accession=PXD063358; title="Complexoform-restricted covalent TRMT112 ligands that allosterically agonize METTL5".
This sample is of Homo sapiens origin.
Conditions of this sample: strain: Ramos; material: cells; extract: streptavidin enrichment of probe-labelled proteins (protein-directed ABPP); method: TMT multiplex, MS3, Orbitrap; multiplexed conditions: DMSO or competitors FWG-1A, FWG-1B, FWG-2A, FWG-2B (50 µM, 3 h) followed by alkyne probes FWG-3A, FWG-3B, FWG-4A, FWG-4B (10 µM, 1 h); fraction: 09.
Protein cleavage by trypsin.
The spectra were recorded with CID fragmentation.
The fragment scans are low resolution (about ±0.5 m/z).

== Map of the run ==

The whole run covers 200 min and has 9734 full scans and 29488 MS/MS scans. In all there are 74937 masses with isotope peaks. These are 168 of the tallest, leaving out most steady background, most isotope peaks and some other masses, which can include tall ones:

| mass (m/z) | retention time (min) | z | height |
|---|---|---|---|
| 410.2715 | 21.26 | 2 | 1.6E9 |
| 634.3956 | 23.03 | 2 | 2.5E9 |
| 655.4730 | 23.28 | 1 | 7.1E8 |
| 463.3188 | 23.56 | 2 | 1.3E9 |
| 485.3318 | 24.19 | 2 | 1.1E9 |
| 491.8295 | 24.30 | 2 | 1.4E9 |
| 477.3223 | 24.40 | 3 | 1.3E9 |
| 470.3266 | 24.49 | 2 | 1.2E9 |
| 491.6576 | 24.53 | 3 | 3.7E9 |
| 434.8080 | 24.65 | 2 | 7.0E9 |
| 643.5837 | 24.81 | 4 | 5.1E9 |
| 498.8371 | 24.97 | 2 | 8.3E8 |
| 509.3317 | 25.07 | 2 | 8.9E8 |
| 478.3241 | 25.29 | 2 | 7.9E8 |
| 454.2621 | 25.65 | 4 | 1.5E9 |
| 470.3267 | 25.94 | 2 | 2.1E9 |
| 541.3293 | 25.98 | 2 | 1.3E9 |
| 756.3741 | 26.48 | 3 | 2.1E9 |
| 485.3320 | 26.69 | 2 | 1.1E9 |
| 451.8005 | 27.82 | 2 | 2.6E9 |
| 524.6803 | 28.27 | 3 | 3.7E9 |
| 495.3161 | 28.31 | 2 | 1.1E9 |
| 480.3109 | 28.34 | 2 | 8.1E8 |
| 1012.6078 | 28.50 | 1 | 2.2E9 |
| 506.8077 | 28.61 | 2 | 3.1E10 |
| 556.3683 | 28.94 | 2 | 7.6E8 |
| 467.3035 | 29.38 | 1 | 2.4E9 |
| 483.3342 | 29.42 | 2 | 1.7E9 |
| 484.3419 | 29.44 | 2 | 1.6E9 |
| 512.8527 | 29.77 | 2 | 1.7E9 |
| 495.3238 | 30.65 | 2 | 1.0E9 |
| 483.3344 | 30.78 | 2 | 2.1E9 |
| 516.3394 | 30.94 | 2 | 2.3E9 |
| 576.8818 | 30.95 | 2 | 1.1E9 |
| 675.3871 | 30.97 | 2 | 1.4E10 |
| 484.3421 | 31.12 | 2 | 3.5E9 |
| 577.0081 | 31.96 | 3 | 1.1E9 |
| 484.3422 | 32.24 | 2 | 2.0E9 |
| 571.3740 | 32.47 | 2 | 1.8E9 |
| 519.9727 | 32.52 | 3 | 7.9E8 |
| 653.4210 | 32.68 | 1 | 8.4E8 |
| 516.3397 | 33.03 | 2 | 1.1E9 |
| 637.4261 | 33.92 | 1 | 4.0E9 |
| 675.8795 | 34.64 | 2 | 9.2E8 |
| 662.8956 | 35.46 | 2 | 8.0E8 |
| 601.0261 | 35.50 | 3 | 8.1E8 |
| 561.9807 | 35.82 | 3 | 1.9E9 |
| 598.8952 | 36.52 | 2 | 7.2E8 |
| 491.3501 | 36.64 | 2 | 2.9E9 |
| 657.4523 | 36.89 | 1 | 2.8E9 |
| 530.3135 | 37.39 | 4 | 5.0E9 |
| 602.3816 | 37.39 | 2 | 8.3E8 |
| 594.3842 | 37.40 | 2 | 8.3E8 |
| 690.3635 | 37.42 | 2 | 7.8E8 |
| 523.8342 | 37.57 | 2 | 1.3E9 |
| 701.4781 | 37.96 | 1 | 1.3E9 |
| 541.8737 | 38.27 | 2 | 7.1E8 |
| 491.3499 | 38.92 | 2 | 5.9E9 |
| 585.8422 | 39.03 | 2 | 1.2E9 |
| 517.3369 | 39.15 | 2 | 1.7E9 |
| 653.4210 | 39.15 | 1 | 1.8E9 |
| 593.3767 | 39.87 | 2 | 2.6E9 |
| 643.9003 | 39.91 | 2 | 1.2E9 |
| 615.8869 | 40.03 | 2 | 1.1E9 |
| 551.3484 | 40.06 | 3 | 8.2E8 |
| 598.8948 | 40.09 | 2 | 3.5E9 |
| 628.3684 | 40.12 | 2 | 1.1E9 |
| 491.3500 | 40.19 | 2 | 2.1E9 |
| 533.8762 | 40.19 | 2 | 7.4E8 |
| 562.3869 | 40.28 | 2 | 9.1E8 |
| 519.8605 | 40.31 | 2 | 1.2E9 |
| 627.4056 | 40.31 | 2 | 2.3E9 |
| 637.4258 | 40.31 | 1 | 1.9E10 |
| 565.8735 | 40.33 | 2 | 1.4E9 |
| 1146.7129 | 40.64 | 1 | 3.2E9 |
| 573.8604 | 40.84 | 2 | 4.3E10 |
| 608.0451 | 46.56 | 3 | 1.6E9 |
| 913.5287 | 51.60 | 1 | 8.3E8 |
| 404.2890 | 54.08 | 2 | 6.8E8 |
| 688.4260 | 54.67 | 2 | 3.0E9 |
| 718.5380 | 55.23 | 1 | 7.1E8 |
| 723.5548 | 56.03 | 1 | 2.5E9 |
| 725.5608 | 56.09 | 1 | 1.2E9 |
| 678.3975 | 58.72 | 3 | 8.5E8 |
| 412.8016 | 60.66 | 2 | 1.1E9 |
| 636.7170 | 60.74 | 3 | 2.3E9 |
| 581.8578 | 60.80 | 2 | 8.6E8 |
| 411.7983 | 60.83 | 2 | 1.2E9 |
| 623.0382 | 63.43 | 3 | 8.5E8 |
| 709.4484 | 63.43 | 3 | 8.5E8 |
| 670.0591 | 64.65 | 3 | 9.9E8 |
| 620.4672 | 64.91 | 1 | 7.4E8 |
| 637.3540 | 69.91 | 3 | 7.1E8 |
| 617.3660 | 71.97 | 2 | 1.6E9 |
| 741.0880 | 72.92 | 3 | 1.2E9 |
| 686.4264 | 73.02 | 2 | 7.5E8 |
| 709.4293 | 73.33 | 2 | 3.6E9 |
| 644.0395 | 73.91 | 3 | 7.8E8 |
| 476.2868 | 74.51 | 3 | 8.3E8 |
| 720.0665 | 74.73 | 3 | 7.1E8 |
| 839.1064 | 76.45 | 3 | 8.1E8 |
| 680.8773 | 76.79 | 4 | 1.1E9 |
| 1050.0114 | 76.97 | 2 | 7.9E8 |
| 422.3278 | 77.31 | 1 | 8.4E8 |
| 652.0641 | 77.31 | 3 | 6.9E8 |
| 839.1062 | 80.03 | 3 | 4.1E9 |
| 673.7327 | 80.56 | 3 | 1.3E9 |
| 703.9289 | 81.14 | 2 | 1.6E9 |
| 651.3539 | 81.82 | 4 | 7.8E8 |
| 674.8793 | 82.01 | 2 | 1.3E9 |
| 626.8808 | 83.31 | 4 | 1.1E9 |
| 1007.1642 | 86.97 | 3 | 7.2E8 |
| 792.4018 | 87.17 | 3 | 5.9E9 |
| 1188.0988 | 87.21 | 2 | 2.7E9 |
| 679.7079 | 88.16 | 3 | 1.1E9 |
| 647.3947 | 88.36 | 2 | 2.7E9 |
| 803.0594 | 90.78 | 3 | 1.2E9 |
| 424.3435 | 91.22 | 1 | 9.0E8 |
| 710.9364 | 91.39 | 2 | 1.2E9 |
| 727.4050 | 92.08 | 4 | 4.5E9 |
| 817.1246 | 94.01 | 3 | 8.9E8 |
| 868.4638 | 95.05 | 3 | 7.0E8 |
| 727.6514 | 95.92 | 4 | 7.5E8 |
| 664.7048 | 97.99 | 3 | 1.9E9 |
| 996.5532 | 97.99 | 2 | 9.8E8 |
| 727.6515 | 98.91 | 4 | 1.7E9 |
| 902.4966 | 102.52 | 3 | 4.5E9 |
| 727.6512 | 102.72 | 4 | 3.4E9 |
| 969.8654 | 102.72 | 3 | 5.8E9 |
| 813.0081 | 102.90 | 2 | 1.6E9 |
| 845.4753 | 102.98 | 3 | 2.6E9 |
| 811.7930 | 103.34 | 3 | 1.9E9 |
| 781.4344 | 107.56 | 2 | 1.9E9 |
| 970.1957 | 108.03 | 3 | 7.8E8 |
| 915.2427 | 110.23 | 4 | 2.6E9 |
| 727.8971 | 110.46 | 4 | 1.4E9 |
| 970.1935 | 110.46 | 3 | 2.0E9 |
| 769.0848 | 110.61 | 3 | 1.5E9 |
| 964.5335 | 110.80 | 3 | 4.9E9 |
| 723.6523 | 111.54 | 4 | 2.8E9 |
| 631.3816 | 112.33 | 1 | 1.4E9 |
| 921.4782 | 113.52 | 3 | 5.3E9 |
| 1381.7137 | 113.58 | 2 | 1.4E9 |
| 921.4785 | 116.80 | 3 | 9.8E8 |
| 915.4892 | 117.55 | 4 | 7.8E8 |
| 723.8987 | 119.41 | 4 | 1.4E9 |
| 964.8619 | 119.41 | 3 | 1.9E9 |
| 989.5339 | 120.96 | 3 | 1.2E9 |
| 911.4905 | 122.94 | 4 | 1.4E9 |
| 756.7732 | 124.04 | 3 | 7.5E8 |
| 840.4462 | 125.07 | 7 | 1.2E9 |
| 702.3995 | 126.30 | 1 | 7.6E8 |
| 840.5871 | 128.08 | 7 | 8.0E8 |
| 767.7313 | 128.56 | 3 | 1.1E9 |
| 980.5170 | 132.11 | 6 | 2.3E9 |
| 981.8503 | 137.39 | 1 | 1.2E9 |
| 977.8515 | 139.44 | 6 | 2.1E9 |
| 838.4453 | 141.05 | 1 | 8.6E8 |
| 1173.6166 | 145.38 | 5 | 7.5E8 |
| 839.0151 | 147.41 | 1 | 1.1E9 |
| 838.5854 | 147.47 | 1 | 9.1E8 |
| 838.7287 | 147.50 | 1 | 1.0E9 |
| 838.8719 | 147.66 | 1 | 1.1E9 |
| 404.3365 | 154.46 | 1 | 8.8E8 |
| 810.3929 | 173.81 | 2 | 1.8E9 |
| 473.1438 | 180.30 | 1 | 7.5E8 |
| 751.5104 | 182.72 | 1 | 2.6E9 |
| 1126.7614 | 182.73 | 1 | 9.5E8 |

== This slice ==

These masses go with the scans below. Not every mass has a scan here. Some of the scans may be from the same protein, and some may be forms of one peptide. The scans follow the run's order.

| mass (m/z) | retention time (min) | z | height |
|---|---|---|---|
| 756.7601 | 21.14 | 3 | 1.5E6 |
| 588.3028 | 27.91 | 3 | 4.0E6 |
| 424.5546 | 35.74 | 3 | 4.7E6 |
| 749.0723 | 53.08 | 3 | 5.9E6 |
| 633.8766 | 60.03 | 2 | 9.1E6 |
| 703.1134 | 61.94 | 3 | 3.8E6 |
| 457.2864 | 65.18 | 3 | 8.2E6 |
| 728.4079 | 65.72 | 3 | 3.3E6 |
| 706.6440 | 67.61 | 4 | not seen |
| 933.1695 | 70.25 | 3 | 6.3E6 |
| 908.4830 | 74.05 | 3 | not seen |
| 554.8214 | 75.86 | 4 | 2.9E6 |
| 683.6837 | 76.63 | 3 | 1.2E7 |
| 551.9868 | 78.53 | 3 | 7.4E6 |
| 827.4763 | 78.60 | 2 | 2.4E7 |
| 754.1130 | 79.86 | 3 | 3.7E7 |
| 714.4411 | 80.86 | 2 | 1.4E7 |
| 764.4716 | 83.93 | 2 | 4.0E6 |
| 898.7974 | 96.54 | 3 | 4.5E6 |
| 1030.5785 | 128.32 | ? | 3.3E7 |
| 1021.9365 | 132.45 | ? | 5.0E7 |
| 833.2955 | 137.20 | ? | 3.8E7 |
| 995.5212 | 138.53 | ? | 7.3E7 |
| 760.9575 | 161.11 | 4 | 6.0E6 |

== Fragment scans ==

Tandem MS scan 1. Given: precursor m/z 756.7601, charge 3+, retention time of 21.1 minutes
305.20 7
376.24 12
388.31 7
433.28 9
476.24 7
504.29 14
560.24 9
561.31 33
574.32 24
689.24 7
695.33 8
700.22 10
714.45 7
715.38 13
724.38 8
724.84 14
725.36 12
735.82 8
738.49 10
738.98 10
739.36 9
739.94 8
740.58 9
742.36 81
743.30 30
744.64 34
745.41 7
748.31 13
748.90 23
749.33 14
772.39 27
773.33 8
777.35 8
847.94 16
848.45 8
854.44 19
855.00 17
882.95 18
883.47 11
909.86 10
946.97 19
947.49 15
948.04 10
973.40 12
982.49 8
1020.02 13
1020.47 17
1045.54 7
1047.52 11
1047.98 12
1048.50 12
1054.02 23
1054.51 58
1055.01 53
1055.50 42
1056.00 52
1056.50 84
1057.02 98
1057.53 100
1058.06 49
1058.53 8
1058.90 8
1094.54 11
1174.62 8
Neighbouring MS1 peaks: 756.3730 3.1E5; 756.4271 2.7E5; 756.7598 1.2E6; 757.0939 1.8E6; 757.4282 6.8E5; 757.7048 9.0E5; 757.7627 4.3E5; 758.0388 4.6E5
Fragment matches: 574.32 y5; 742.36 y7 +PA; 1174.62 y8 +K(+304.21); 748.90 y11++ +PPQ; 777.35 y12++ +G; 854.44 y14++ +PG; 882.95 y15++ +G; 946.97 y17++ +GA; 376.24 b1 +(+304.21)-A; 433.28 b2 +G; 504.29 b3 +A; 561.31 b4 +G; 715.38 b6 +PG; 772.39 b7 +G; 1094.54 b10 +PPQ; 847.94 b13++ +K(+304.21)PA; 1047.52 b17++; 724.38 y7-H2O; 725.36 y7-NH3; 476.24 a3; 743.30 y7 isotope; 773.33 b7 isotope
Assignment: (+304.21)-AGAGPGGPPQK(+304.21)PAPSSQR
Posterior probability: 99%
Other contenders: none

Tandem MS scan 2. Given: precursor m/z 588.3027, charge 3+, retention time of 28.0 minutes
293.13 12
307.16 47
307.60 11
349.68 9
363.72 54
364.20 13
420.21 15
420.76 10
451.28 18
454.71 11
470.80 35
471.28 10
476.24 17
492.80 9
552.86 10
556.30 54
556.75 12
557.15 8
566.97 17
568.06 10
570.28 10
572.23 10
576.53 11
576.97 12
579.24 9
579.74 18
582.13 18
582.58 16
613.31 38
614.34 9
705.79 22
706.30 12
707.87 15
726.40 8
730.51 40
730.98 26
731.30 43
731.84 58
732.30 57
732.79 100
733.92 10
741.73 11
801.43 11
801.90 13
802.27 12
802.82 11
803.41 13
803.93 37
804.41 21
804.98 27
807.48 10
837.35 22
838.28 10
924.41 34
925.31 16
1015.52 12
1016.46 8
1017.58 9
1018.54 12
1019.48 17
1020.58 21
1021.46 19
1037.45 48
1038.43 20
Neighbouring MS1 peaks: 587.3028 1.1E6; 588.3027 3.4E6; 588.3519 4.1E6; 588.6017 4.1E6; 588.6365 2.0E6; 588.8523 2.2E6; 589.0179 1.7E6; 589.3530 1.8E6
Fragment matches: 837.35 y7; 924.41 y8 +S; 1037.45 y9 +I; 476.24 b2 +(+304.21)-GN; 613.31 b3 +H; 307.16 b3++; 726.40 b4 +I; 363.72 b4++; 420.21 b5++ +I; 582.58 p-H2O+++; 614.34 b3 isotope; 838.28 y7 isotope; 925.31 y8 isotope; 1038.43 y9 isotope
Assignment: (+304.21)-GNHIISGTC(+57.02)ASWR
Posterior probability: 90%
Other contenders: none

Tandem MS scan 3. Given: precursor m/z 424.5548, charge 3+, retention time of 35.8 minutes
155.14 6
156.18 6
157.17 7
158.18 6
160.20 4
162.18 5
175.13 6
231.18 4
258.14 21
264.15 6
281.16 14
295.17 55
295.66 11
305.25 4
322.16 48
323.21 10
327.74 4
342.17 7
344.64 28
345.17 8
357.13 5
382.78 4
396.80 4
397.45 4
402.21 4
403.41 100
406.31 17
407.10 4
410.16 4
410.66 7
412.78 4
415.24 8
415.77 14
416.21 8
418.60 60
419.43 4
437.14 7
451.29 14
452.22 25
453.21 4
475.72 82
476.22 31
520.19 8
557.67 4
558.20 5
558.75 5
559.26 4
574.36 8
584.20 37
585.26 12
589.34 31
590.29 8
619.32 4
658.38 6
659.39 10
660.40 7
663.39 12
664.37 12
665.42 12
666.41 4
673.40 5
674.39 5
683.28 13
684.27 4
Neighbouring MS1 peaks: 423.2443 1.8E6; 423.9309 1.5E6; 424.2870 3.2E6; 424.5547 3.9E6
Fragment matches: 175.13 y1 +R; 322.16 y2 +M(+15.99); 437.14 y3 +D; 584.20 y4 +F; 683.28 y5 +V; 342.17 y5++; 410.66 y6++ +H; 452.22 b1 +(+304.21)-F; 589.34 b2 +H; 295.17 b2++; 344.64 b3++ +V; 475.72 b5++ +FD; 453.21 b1 isotope; 585.26 y4 isotope; 590.29 b2 isotope; 684.27 y5 isotope
Assignment: (+304.21)-FHVFDM(+15.99)R
Posterior probability: 99%
Other contenders: none

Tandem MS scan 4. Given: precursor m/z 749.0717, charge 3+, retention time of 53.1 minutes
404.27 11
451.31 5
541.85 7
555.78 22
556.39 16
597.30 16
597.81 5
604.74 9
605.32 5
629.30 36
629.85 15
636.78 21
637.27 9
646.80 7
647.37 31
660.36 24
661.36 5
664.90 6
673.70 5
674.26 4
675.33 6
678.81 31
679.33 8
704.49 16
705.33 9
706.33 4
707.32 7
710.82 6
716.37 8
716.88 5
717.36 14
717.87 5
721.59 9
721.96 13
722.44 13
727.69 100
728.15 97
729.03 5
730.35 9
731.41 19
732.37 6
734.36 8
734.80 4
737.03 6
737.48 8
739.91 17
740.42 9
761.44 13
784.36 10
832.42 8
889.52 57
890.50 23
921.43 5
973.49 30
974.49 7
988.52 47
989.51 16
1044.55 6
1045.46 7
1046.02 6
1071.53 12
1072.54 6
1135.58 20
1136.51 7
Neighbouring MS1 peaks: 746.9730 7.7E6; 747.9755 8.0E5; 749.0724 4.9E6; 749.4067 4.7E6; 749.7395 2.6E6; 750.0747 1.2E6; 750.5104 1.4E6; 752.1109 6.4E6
Fragment matches: 660.36 y6; 761.44 y7 +T; 832.42 y8 +A; 889.52 y9 +G; 988.52 y10 +V; 1135.58 y11 +M(+15.99); 636.78 y12++ +H; 921.43 y18++; 404.27 b1 +(+304.21)-V; 647.37 b4 +SGV; 973.49 b7 +TPQ; 555.78 b8++ +H; 629.30 b9++ +M(+15.99); 678.81 b10++ +V; 707.32 b11++ +G; 740.42 y14-H2O++; 730.35 b5-H2O; 784.36 b13-H2O++; 661.36 y6 isotope; 890.50 y9 isotope; 974.49 b7 isotope; 989.51 y10 isotope; 1136.51 y11 isotope
Assignment: (+304.21)-VSGVTPQHM(+15.99)VGATPFAVAR
Posterior probability: 99%
Other contenders: none

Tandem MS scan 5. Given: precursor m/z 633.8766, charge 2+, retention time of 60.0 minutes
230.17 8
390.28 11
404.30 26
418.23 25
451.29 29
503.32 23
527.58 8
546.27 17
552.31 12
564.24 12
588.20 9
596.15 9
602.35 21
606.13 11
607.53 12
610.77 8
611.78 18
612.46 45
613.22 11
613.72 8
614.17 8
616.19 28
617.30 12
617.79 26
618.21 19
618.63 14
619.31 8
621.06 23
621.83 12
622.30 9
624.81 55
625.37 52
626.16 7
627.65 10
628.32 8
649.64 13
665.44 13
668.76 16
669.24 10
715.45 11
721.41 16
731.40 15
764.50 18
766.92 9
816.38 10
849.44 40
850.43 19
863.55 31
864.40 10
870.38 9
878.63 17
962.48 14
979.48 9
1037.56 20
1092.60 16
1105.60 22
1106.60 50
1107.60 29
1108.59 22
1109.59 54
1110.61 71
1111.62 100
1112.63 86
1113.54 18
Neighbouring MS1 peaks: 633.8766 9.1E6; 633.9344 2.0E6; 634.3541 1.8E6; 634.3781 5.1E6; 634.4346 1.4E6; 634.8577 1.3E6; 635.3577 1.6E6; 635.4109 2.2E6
Fragment matches: 721.41 y6; 849.44 y7 +Q; 418.23 b1 +(+304.21)-L; 546.27 b2 +Q; 731.40 b4 +AN; 878.63 b5 +F; 979.48 b6 +T; 1092.60 b7 +I; 962.48 b6-NH3; 390.28 a1; 624.81 p-H2O++; 850.43 y7 isotope
Assignment: (+304.21)-LQANFTIR
Posterior probability: 99%
Other contenders: none

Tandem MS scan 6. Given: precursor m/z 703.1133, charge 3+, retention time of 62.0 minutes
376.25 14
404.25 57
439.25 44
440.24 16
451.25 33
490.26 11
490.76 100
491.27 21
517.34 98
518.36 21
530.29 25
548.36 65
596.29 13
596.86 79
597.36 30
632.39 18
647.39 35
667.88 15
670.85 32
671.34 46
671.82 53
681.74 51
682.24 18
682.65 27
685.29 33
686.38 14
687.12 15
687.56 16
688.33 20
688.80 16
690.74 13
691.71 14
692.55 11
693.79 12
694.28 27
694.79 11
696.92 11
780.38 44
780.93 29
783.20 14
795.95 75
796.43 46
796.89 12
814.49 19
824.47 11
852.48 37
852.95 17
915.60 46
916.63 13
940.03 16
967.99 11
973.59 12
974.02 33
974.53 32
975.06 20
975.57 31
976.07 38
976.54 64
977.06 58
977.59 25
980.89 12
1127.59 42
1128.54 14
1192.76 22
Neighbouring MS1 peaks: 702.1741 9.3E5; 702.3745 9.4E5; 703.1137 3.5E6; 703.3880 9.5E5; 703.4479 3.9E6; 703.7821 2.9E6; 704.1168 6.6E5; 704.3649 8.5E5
Fragment matches: 451.25 y1 +K(+304.21); 548.36 y2 +P; 1192.76 y5 +PDK(+304.21); 596.86 y5++; 647.39 y6++ +T; 696.92 y7++ +V; 795.95 y9++ +PT; 852.48 y10++ +I; 404.25 b1 +(+304.21)-V; 517.34 b2 +I; 814.49 b5 +PTV; 915.60 b6 +T; 1127.59 b8 +PD; 780.38 b9++ +K(+304.21); 376.25 a1; 518.36 b2 isotope; 916.63 b6 isotope; 1128.54 b8 isotope
Assignment: (+304.21)-VIPTVTPDK(+304.21)PK(+304.21)
Posterior probability: 99%
Other contenders: none

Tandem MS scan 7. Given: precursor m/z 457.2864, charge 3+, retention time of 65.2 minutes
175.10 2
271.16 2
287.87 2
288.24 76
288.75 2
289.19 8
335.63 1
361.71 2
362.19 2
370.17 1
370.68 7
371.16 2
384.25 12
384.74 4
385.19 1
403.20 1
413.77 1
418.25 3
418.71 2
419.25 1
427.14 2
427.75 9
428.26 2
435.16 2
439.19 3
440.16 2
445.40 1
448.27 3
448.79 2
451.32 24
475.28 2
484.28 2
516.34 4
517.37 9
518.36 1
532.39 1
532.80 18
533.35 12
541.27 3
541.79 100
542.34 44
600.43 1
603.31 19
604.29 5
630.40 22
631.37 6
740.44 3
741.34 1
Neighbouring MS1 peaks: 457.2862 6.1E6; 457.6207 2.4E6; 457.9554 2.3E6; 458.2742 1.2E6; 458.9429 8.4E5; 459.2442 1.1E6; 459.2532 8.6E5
Fragment matches: 288.24 y2 +LR; 516.34 y4 +LD; 603.31 y5 +S; 740.44 y6 +H; 370.68 y6++; 418.25 b1 +(+304.21)-I; 517.37 b2 +V; 630.40 b3 +L; 384.25 b4++ +H; 428.26 b5++ +S; 541.79 b7++ +LD; 475.28 b6-H2O++; 532.80 b7-H2O++; 451.32 p-H2O+++; 518.36 b2 isotope; 604.29 y5 isotope; 631.37 b3 isotope; 741.34 y6 isotope
Assignment: (+304.21)-IVLHSLDLR
Posterior probability: 99%
Other contenders: none

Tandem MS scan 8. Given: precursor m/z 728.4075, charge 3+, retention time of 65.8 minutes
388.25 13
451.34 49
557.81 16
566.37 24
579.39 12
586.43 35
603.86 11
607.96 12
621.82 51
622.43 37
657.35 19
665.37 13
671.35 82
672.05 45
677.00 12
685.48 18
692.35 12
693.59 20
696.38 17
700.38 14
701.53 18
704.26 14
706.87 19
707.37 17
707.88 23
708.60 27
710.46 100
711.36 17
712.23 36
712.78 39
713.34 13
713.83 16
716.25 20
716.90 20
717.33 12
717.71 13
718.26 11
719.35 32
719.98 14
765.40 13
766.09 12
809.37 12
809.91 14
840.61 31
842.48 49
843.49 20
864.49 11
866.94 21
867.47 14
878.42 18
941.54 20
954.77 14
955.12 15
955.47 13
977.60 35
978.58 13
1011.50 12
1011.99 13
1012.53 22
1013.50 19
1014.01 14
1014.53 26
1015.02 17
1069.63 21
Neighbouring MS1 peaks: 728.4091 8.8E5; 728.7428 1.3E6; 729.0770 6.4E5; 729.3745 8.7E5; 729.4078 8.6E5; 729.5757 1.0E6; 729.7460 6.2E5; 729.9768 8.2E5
Fragment matches: 451.34 y1 +K(+304.21); 566.37 y2 +D; 842.48 y4 +LY; 941.54 y5 +V; 1012.53 y6 +A; 1069.63 y7 +G; 603.86 y8++ +H; 710.46 y10++ +NV; 665.37 b3 +(+304.21)-C(+57.02)SL; 878.42 b5 +VN; 977.60 b6 +V; 557.81 b7++ +H; 586.43 b8++ +G; 621.82 b9++ +A; 671.35 b10++ +V; 809.91 b12++ +LY; 866.94 b13++ +D; 843.49 y4 isotope; 978.58 b6 isotope
Assignment: (+304.21)-C(+57.02)SLVNVHGAVLYDK(+304.21)
Posterior probability: 99%
Other contenders: none

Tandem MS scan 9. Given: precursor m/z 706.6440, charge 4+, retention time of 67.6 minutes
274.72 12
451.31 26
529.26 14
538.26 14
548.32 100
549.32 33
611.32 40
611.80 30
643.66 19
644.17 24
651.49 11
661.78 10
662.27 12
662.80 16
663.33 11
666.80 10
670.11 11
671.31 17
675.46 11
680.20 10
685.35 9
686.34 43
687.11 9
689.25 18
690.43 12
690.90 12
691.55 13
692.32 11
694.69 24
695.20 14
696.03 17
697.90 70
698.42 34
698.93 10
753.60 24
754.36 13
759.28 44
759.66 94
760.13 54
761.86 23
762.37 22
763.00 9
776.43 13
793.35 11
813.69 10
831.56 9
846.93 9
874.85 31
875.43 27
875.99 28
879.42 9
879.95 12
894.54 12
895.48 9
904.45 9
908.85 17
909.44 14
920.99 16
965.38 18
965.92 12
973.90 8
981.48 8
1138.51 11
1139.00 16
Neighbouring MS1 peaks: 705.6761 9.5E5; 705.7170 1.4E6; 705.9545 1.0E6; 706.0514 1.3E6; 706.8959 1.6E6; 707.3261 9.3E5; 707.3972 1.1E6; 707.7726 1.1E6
Fragment matches: 451.31 y1 +K(+304.21); 651.49 y9++; 759.66 y16+++; 611.32 b6++; 761.86 b9++ +PGF; 874.85 b11++ +PE; 274.72 y2++ or b2++; 548.32 y2 or b2; 1138.51 b16++ or y16++
Assignment: (+304.21)-GWSGPK(+304.21)PGFPEPTNNTPK(+304.21)
Posterior probability: 99%
Other contenders: none

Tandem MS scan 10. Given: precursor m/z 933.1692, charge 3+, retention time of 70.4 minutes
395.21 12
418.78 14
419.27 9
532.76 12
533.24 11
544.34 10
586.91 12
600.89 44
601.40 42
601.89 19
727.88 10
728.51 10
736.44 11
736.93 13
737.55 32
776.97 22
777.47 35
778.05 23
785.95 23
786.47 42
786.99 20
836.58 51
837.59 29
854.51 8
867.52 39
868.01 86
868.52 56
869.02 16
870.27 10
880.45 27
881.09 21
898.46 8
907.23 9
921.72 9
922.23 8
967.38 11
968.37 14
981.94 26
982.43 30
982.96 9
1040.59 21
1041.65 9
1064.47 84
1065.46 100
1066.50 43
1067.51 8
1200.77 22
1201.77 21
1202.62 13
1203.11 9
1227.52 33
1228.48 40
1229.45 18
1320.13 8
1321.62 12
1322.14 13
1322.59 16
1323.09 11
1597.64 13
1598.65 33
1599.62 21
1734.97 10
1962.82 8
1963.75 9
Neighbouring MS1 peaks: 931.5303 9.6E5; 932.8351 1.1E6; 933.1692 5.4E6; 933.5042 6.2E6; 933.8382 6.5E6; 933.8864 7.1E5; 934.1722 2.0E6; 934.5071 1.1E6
Fragment matches: 395.21 y3 +YGR; 870.27 y8; 967.38 y9 +P; 1064.47 y10 +P; 532.76 y10++; 1227.52 y11 +Y; 1597.64 y15; 981.94 y19++; 737.55 b1 +(+304.21)-K(+304.21); 836.58 b2 +V; 418.78 b2++; 544.34 b5++ +PPG; 1200.77 b6 +L; 600.89 b6++; 736.93 b9++ +PSS; 786.47 b10++ +V; 868.01 b11++ +Y; 776.97 b10-H2O++; 907.23 b12-H2O++; 837.59 b2 isotope
Assignment: (+304.21)-K(+304.21)VPPGLPSSVYPPSSGEDYGR
Posterior probability: 99%
Other contenders: none

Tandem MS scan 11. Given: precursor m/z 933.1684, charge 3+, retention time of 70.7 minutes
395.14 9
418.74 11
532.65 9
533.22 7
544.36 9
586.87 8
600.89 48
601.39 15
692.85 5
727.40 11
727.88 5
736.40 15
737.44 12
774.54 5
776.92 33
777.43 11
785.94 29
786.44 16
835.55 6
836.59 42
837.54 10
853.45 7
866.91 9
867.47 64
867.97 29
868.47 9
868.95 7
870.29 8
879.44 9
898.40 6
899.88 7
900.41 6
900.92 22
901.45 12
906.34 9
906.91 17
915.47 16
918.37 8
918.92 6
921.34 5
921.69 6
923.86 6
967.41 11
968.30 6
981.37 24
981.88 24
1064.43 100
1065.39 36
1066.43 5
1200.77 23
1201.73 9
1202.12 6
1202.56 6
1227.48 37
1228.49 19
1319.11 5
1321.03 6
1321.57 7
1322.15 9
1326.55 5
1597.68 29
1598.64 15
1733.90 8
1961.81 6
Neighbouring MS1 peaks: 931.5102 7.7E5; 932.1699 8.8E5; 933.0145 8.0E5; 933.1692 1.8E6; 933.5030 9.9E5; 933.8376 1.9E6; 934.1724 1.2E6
Same precursor as scan 10 and at about the same time. Shared peaks include scan 10's y3, y8, y9, y10, y10++, y11, y15 and y19++.
Fragment matches: 395.14 y3 +YGR; 870.29 y8; 967.41 y9 +P; 1064.43 y10 +P; 532.65 y10++; 1227.48 y11 +Y; 1326.55 y12 +V; 1597.68 y15 +PSS; 1961.81 y19; 981.88 y19++; 836.59 b2 +(+304.21)-K(+304.21)V; 418.74 b2++; 544.36 b5++ +PPG; 1200.77 b6 +L; 600.89 b6++; 692.85 b8++ +PS; 736.40 b9++ +S; 785.94 b10++ +V; 1733.90 b11 +Y; 867.47 b11++; 1202.12 b18++; 853.45 y8-NH3; 923.86 y18-H2O++; 776.92 b10-H2O++; 837.54 b2 isotope; 968.30 y9 isotope; 1065.39 y10 isotope; 1201.73 b6 isotope; 1228.49 y11 isotope; 1598.64 y15 isotope
Assignment: (+304.21)-K(+304.21)VPPGLPSSVYPPSSGEDYGR
Posterior probability: 99%
Other contenders: none

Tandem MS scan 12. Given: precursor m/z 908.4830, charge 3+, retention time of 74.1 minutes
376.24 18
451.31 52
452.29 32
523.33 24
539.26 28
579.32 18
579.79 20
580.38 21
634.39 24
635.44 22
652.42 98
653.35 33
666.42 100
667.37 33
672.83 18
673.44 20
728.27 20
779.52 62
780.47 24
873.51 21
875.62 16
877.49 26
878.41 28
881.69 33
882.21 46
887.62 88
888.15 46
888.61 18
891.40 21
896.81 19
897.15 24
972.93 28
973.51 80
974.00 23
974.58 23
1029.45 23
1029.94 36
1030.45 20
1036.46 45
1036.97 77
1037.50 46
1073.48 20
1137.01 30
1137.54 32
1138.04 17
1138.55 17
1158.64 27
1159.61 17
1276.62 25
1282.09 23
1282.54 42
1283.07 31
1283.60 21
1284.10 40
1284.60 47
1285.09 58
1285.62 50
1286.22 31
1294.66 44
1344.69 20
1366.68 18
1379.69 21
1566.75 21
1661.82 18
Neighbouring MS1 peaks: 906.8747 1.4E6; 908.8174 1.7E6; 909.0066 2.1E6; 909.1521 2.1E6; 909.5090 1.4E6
Fragment matches: 451.31 y1 +K(+304.21); 579.32 y2 +Q; 666.42 y3 +S; 779.52 y4 +L; 973.51 y6 +GH; 1158.64 y8 +GQ; 579.79 y8++; 1344.69 y10 +GE; 672.83 y10++; 873.51 y13++ +C(+57.02)LQ; 1036.97 y17++; 539.26 b2 +(+304.21)-FS; 652.42 b3 +L; 877.49 b6 +PGA; 1379.69 b10; 972.93 b16++; 1029.94 b17++ +L; 1073.48 b18++ +S; 1137.54 b19++ +Q; 634.39 b3-H2O; 653.35 b3 isotope; 667.37 y3 isotope; 780.47 y4 isotope; 1159.61 y8 isotope
Assignment: (+304.21)-FSLPGATC(+57.02)LQGEGQGHLSQK(+304.21)
Posterior probability: 99%
Other contenders: none

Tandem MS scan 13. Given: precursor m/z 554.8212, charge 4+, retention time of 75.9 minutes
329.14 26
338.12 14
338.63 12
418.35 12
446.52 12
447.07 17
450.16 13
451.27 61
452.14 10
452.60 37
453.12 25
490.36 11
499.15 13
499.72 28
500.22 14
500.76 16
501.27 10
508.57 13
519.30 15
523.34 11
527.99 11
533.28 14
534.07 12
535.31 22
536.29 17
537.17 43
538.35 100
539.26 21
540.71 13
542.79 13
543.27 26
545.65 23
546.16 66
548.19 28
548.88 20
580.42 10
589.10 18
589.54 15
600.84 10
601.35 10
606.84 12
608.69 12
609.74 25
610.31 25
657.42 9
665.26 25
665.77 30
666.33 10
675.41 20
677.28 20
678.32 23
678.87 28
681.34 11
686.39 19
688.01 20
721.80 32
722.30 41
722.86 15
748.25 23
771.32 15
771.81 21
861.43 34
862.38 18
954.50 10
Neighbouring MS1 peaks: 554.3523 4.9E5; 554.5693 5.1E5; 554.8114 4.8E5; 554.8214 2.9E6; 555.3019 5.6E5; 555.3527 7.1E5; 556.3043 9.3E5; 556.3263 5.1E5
Fragment matches: 451.27 y1 +K(+304.21); 538.35 y2 +S; 675.41 y3 +H; 609.74 y8++; 678.32 y9++ +H; 452.60 y9+++; 548.19 b3 +(+304.21)-GGE; 677.28 b4 +E; 748.25 b5 +A; 861.43 b6 +L; 499.72 b7++ +H; 535.31 b8++ +A; 608.69 b9++ +F; 665.77 b10++ +L; 722.30 b11++ +L; 771.32 b12++ +V; 452.14 y1 isotope; 539.26 y2 isotope; 862.38 b6 isotope
Assignment: (+304.21)-GGEEALHAFLLVHSK(+304.21)
Posterior probability: 99%
Other contenders: none

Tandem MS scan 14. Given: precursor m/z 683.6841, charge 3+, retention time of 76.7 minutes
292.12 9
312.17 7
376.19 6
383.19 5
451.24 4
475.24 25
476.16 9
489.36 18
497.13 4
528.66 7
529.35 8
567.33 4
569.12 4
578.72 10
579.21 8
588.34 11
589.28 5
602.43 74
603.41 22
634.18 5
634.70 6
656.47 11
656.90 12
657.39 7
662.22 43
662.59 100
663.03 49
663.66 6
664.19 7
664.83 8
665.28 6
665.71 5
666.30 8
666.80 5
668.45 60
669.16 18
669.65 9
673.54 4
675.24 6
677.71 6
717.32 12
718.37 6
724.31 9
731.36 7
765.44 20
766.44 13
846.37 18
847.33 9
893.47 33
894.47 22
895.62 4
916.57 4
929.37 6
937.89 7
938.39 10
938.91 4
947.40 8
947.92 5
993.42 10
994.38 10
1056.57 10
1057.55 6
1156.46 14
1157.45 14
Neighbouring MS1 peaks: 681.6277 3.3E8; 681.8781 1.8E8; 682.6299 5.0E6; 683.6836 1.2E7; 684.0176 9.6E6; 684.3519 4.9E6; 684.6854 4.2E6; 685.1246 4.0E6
Fragment matches: 312.17 y2 +HR; 475.24 y3 +Y; 588.34 y4 +I; 717.32 y5 +E; 846.37 y6 +E; 993.42 y7 +M(+15.99); 497.13 y7++; 1156.46 y8 +Y; 578.72 y8++; 724.31 y10++ +YQ; 376.19 b1 +(+304.21)-A; 489.36 b2 +I; 765.44 b4 +IY; 893.47 b5 +Q; 1056.57 b6 +Y; 666.80 b8++ +M(+15.99)E; 731.36 b9++ +E; 938.39 b12++ +IYH; 602.43 b3 or b7++; 476.16 y3 isotope; 589.28 y4 isotope; 718.37 y5 isotope; 847.33 y6 isotope; 894.47 b5 isotope; 1057.55 b6 isotope
Assignment: (+304.21)-AIIYQYM(+15.99)EEIYHR
Posterior probability: 99%
Other contenders: none

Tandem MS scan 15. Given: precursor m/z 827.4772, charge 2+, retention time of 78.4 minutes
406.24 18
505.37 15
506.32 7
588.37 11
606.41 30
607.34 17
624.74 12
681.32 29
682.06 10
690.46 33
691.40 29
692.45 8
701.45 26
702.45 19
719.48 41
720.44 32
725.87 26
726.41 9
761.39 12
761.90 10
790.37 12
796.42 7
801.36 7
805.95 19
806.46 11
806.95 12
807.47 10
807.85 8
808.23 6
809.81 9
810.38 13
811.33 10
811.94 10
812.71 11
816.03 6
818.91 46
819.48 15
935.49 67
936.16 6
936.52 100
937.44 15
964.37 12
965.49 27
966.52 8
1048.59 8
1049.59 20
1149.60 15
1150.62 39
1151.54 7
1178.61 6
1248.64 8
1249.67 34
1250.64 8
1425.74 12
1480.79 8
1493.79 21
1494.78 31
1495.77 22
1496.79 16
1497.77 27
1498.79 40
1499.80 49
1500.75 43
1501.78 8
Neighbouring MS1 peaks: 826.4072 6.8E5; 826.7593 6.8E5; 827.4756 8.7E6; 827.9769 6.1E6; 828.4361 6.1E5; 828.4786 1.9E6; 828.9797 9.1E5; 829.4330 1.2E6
Fragment matches: 935.49 y9; 1048.59 y10 +I; 1149.60 y11 +T; 1248.64 y12 +V; 406.24 b1 +(+304.21)-T; 505.37 b2 +V; 606.41 b3 +T; 719.48 b4 +I; 588.37 b3-H2O; 701.45 b4-H2O; 818.91 p-H2O++
Assignment: (+304.21)-TVTIPSGSTLAFR
Posterior probability: 99%
Other contenders: none

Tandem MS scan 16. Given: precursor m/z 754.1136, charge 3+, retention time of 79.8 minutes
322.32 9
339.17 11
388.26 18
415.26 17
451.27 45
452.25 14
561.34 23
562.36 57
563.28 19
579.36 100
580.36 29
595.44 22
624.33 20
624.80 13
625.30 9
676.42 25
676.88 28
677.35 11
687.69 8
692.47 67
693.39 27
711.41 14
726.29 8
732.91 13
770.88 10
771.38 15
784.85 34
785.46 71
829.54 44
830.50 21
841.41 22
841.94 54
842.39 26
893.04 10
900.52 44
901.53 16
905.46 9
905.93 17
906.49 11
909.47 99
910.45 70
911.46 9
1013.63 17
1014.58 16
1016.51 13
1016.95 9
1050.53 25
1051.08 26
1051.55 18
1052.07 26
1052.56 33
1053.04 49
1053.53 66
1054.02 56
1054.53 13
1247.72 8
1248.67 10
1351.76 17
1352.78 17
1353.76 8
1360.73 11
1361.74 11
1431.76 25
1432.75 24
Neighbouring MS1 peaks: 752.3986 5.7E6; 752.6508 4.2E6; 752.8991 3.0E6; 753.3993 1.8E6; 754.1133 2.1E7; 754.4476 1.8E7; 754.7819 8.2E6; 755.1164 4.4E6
Fragment matches: 451.27 y1 +K(+304.21); 579.36 y2 +Q; 692.47 y3 +I; 829.54 y4 +H; 415.26 y4++; 900.52 y5 +A; 1013.63 y6 +I; 1351.76 y9 +PQI; 676.88 y9++; 893.04 y10++ +K(+304.21); 595.44 y10+++; 687.69 y12+++ +FE; 711.41 y13+++ +A; 909.47 b5; 1247.72 b8 +PQI; 624.33 b8++; 1360.73 b9 +I; 1431.76 b10 +A; 784.85 b11++ +H; 841.94 b12++ +I; 905.93 b13++ +Q; 562.36 y2-NH3; 561.34 y2-H2O or b12+++; 452.25 y1 isotope; 563.28 y2-NH3 isotope; 580.36 y2 isotope; 693.39 y3 isotope; 830.50 y4 isotope; 901.53 y5 isotope; 910.45 b5 isotope; 1352.78 y9 isotope; 1361.74 b9 isotope; 1432.75 b10 isotope
Assignment: (+42.01)-SAFEK(+304.21)PQIIAHIQK(+304.21)
Posterior probability: 99%
Other contenders: none

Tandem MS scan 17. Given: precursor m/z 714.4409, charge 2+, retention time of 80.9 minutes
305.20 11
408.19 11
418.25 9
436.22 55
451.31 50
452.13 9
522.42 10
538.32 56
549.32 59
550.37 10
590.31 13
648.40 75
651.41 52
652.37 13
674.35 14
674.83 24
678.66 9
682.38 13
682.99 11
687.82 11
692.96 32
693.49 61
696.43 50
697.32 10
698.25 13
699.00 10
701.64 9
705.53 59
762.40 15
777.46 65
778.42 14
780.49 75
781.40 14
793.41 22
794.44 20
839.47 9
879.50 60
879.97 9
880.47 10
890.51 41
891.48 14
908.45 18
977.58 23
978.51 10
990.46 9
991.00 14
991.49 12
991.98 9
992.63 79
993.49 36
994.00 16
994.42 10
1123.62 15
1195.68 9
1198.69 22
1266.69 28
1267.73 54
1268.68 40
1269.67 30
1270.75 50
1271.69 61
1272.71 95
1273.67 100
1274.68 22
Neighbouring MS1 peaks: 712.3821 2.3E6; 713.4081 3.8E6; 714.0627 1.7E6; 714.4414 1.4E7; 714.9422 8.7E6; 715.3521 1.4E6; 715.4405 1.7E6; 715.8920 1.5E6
Fragment matches: 451.31 y1 +K(+304.21); 538.32 y2 +S; 651.41 y3 +L; 780.49 y4 +E; 879.50 y5 +V; 992.63 y6 +L; 436.22 b1 +(+304.21)-M; 549.32 b2 +L; 648.40 b3 +V; 777.46 b4 +E; 890.51 b5 +L; 977.58 b6 +S; 408.19 a1; 705.53 p-H2O++; 452.13 y1 isotope; 550.37 b2 isotope; 652.37 y3 isotope; 778.42 b4 isotope; 781.40 y4 isotope; 891.48 b5 isotope; 978.51 b6 isotope; 993.49 y6 isotope
Assignment: (+304.21)-MLVELSK(+304.21)
Posterior probability: 90%
Other contenders: none

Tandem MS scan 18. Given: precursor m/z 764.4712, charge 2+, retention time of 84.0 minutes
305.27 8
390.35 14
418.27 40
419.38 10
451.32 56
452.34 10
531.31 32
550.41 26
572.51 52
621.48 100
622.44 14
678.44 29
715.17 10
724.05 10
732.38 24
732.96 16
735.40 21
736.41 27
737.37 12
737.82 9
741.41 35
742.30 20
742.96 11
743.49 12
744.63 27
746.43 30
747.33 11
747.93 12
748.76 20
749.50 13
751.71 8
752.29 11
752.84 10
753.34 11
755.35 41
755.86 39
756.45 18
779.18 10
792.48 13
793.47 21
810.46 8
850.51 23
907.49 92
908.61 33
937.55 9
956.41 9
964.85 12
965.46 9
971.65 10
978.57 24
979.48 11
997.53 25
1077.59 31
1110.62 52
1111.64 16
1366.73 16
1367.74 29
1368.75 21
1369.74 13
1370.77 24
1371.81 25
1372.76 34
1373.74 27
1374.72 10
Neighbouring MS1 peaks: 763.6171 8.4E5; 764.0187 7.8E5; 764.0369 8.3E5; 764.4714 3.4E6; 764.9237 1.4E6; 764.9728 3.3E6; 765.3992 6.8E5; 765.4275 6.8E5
Fragment matches: 451.32 y1 +K(+304.21); 550.41 y2 +V; 735.40 y4 +AN; 850.51 y5 +D; 1110.62 y7 +FL; 418.27 b1 +(+304.21)-I; 678.44 b3 +FL; 793.47 b4 +D; 978.57 b6 +AN; 1077.59 b7 +V; 390.35 a1; 755.35 p-H2O++; 419.38 b1 isotope; 452.34 y1 isotope; 979.48 b6 isotope; 1111.64 y7 isotope
Assignment: (+304.21)-IFLDANVK(+304.21)
Posterior probability: 75%
Other contenders: (+304.21)-ILFDANVK(+304.21) (prob. 15%)

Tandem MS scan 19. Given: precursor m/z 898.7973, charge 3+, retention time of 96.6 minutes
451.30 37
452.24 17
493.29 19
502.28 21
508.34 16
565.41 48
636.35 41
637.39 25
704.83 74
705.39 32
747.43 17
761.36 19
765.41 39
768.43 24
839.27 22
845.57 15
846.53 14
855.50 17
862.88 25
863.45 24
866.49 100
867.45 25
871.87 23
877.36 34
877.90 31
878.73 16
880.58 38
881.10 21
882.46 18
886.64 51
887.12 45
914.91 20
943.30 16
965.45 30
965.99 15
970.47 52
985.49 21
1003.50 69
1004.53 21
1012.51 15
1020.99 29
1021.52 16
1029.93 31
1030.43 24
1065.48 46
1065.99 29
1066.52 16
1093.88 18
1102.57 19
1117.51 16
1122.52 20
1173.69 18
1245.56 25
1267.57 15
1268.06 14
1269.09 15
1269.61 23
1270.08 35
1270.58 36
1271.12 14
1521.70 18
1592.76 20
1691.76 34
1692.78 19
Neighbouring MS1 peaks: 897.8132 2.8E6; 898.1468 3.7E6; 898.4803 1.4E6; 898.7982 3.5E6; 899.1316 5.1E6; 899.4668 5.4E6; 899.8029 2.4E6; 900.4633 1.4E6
Fragment matches: 451.30 y1 +K(+304.21); 508.34 y2 +G; 565.41 y3 +G; 636.35 y4 +A; 765.41 y5 +E; 866.49 y6 +T; 1003.50 y7 +H; 502.28 y7++; 1102.57 y8 +V; 1173.69 y9 +A; 862.88 y13++; 768.43 b4; 855.50 b5 +S; 970.47 b6 +D; 1117.51 b7 +F; 1245.56 b8 +Q; 704.83 b9++ +Y; 1521.70 b10 +L; 761.36 b10++; 1592.76 b11 +A; 1691.76 b12 +V; 914.91 b13++ +H; 965.45 b14++ +T; 1030.43 b15++ +E; 1065.48 b16++ +A; 1093.88 b17++ +G; 747.43 y5-H2O; 985.49 y7-H2O; 1122.52 b18++ or y18++; 867.45 y6 isotope; 1004.53 y7 isotope; 1692.78 b12 isotope
Assignment: (+304.21)-FQGMSDFQYLAVHTEAGGK(+304.21)
Posterior probability: 99%
Other contenders: none

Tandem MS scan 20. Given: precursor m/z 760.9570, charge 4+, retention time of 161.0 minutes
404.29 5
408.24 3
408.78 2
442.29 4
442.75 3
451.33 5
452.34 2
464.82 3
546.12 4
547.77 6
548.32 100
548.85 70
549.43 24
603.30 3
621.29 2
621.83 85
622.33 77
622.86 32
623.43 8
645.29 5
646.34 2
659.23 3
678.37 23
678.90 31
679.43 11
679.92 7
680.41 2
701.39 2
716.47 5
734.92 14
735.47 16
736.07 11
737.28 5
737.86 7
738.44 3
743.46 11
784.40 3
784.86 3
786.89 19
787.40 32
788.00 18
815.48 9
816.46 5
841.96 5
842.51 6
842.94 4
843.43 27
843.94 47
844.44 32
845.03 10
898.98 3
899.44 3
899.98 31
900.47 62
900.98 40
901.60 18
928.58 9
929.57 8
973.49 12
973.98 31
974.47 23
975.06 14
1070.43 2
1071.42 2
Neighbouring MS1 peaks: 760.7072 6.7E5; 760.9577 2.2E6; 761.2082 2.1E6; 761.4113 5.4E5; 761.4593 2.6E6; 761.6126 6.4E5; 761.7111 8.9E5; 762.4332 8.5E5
Fragment matches: 451.33 y1 +K(+304.21); 548.32 y4++ +PDK(+304.21); 621.83 y5++ +F; 678.37 y6++ +L; 734.92 y7++ +L; 404.29 b1 +(+304.21)-V; 603.30 b3 +AQ; 716.47 b4 +L; 815.48 b5 +V; 928.58 b6 +I; 787.40 b12++; 843.94 b13++ +L; 900.47 b14++ +L; 973.98 b15++ +F; 816.46 b5 isotope
Assignment: (+304.21)-VAQLVIDSDLDVLLFPDK(+304.21)K(+304.21)
Posterior probability: 99%
Other contenders: none

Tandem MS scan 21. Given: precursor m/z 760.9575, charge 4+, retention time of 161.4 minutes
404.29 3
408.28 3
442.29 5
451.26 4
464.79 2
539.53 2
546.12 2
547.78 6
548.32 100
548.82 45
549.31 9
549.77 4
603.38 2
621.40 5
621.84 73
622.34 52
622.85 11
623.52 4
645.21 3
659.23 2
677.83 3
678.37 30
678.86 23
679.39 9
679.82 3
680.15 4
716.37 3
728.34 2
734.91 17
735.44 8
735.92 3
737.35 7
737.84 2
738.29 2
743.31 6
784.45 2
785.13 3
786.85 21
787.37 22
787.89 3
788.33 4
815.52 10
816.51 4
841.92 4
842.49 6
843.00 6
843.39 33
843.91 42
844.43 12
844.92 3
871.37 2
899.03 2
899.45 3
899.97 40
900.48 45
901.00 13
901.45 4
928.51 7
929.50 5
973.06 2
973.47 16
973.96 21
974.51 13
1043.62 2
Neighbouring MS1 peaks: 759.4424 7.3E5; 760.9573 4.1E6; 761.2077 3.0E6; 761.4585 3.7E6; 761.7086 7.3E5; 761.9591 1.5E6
Same precursor as scan 20 and at about the same time. Shared peaks include scan 20's b13++, b14++, b15++, y1, y4++, y5++, y6++ and y7++.
Fragment matches: 451.26 y1 +K(+304.21); 548.32 y4++ +PDK(+304.21); 621.84 y5++ +F; 678.37 y6++ +L; 734.91 y7++ +L; 404.29 b1 +(+304.21)-V; 603.38 b3 +AQ; 716.37 b4 +L; 815.52 b5 +V; 928.51 b6 +I; 1043.62 b7 +D; 786.85 b12++; 843.91 b13++ +L; 900.48 b14++ +L; 973.96 b15++ +F; 816.51 b5 isotope; 929.50 b6 isotope
Assignment: (+304.21)-VAQLVIDSDLDVLLFPDK(+304.21)K(+304.21)
Posterior probability: 99%
Other contenders: none

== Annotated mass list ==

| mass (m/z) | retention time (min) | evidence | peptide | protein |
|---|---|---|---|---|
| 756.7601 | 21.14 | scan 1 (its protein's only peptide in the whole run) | (+304.21)-AGAGPGGPPQK(+304.21)PAPSSQR | UTP18 (rests on one peptide) |
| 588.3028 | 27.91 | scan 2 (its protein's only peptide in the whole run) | (+304.21)-GNHIISGTC(+57.02)ASWR | TXNIP (rests on one peptide) |
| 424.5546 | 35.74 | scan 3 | (+304.21)-FHVFDM(+15.99)R | DNAAF10 |
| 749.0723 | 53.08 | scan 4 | (+304.21)-VSGVTPQHM(+15.99)VGATPFAVAR | ISG20 |
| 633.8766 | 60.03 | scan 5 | (+304.21)-LQANFTIR | TRMT1 |
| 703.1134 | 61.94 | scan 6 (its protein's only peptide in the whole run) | (+304.21)-VIPTVTPDK(+304.21)PK(+304.21) | ZNF318 (rests on one peptide) |
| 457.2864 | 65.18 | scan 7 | (+304.21)-IVLHSLDLR | TRMT1 |
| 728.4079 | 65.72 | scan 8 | (+304.21)-C(+57.02)SLVNVHGAVLYDK(+304.21) | ISG20 |
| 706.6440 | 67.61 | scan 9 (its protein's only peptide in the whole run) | (+304.21)-GWSGPK(+304.21)PGFPEPTNNTPK(+304.21) | STAU2 (rests on one peptide) |
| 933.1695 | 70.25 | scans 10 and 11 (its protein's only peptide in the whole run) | (+304.21)-K(+304.21)VPPGLPSSVYPPSSGEDYGR | TCF3 (rests on one peptide) |
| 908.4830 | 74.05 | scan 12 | (+304.21)-FSLPGATC(+57.02)LQGEGQGHLSQK(+304.21) | GSDMD |
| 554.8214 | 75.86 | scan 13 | (+304.21)-GGEEALHAFLLVHSK(+304.21) | HPS1 |
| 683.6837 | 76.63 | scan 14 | (+304.21)-AIIYQYM(+15.99)EEIYHR | FDFT1 |
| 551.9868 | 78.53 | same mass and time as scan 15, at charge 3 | (+304.21)-TVTIPSGSTLAFR | GSDMD |
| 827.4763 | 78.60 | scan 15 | (+304.21)-TVTIPSGSTLAFR | GSDMD |
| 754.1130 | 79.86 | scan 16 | (+42.01)-SAFEK(+304.21)PQIIAHIQK(+304.21) | DNAAF10 |
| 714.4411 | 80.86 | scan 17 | (+304.21)-MLVELSK(+304.21) | CCT4 |
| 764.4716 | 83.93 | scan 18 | (+304.21)-IFLDANVK(+304.21) (uncertain) | HPS1, if the peptide is right |
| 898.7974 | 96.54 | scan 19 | (+304.21)-FQGMSDFQYLAVHTEAGGK(+304.21) | GTF3C5 |
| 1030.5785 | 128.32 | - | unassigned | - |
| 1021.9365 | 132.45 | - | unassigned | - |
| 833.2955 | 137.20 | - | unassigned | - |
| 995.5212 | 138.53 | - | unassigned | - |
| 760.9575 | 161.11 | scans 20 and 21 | (+304.21)-VAQLVIDSDLDVLLFPDK(+304.21)K(+304.21) | GSDMD |

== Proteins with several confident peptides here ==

- Scans 3 and 16: 2 peptides of Dynein axonemal assembly factor 10 (DNAAF10, Q96MX6). These scans cover residues 2-15 and 236-242 of its 357 residues.
- Scans 4 and 8: 2 peptides of Interferon-stimulated gene 20 kDa protein (ISG20, Q96AZ6). These scans cover residues 28-41 and 56-74 of its 181 residues.
- Scans 5 and 7: 2 peptides of tRNA (guanine(26)-N(2))-dimethyltransferase (TRMT1, Q9NXH9). These scans cover residues 294-302 and 529-536 of its 659 residues.
- Scans 12, 15, 20 and 21: 3 peptides of Gasdermin-D (GSDMD, P57764). These scans cover residues 184-203 and 205-236 of its 484 residues.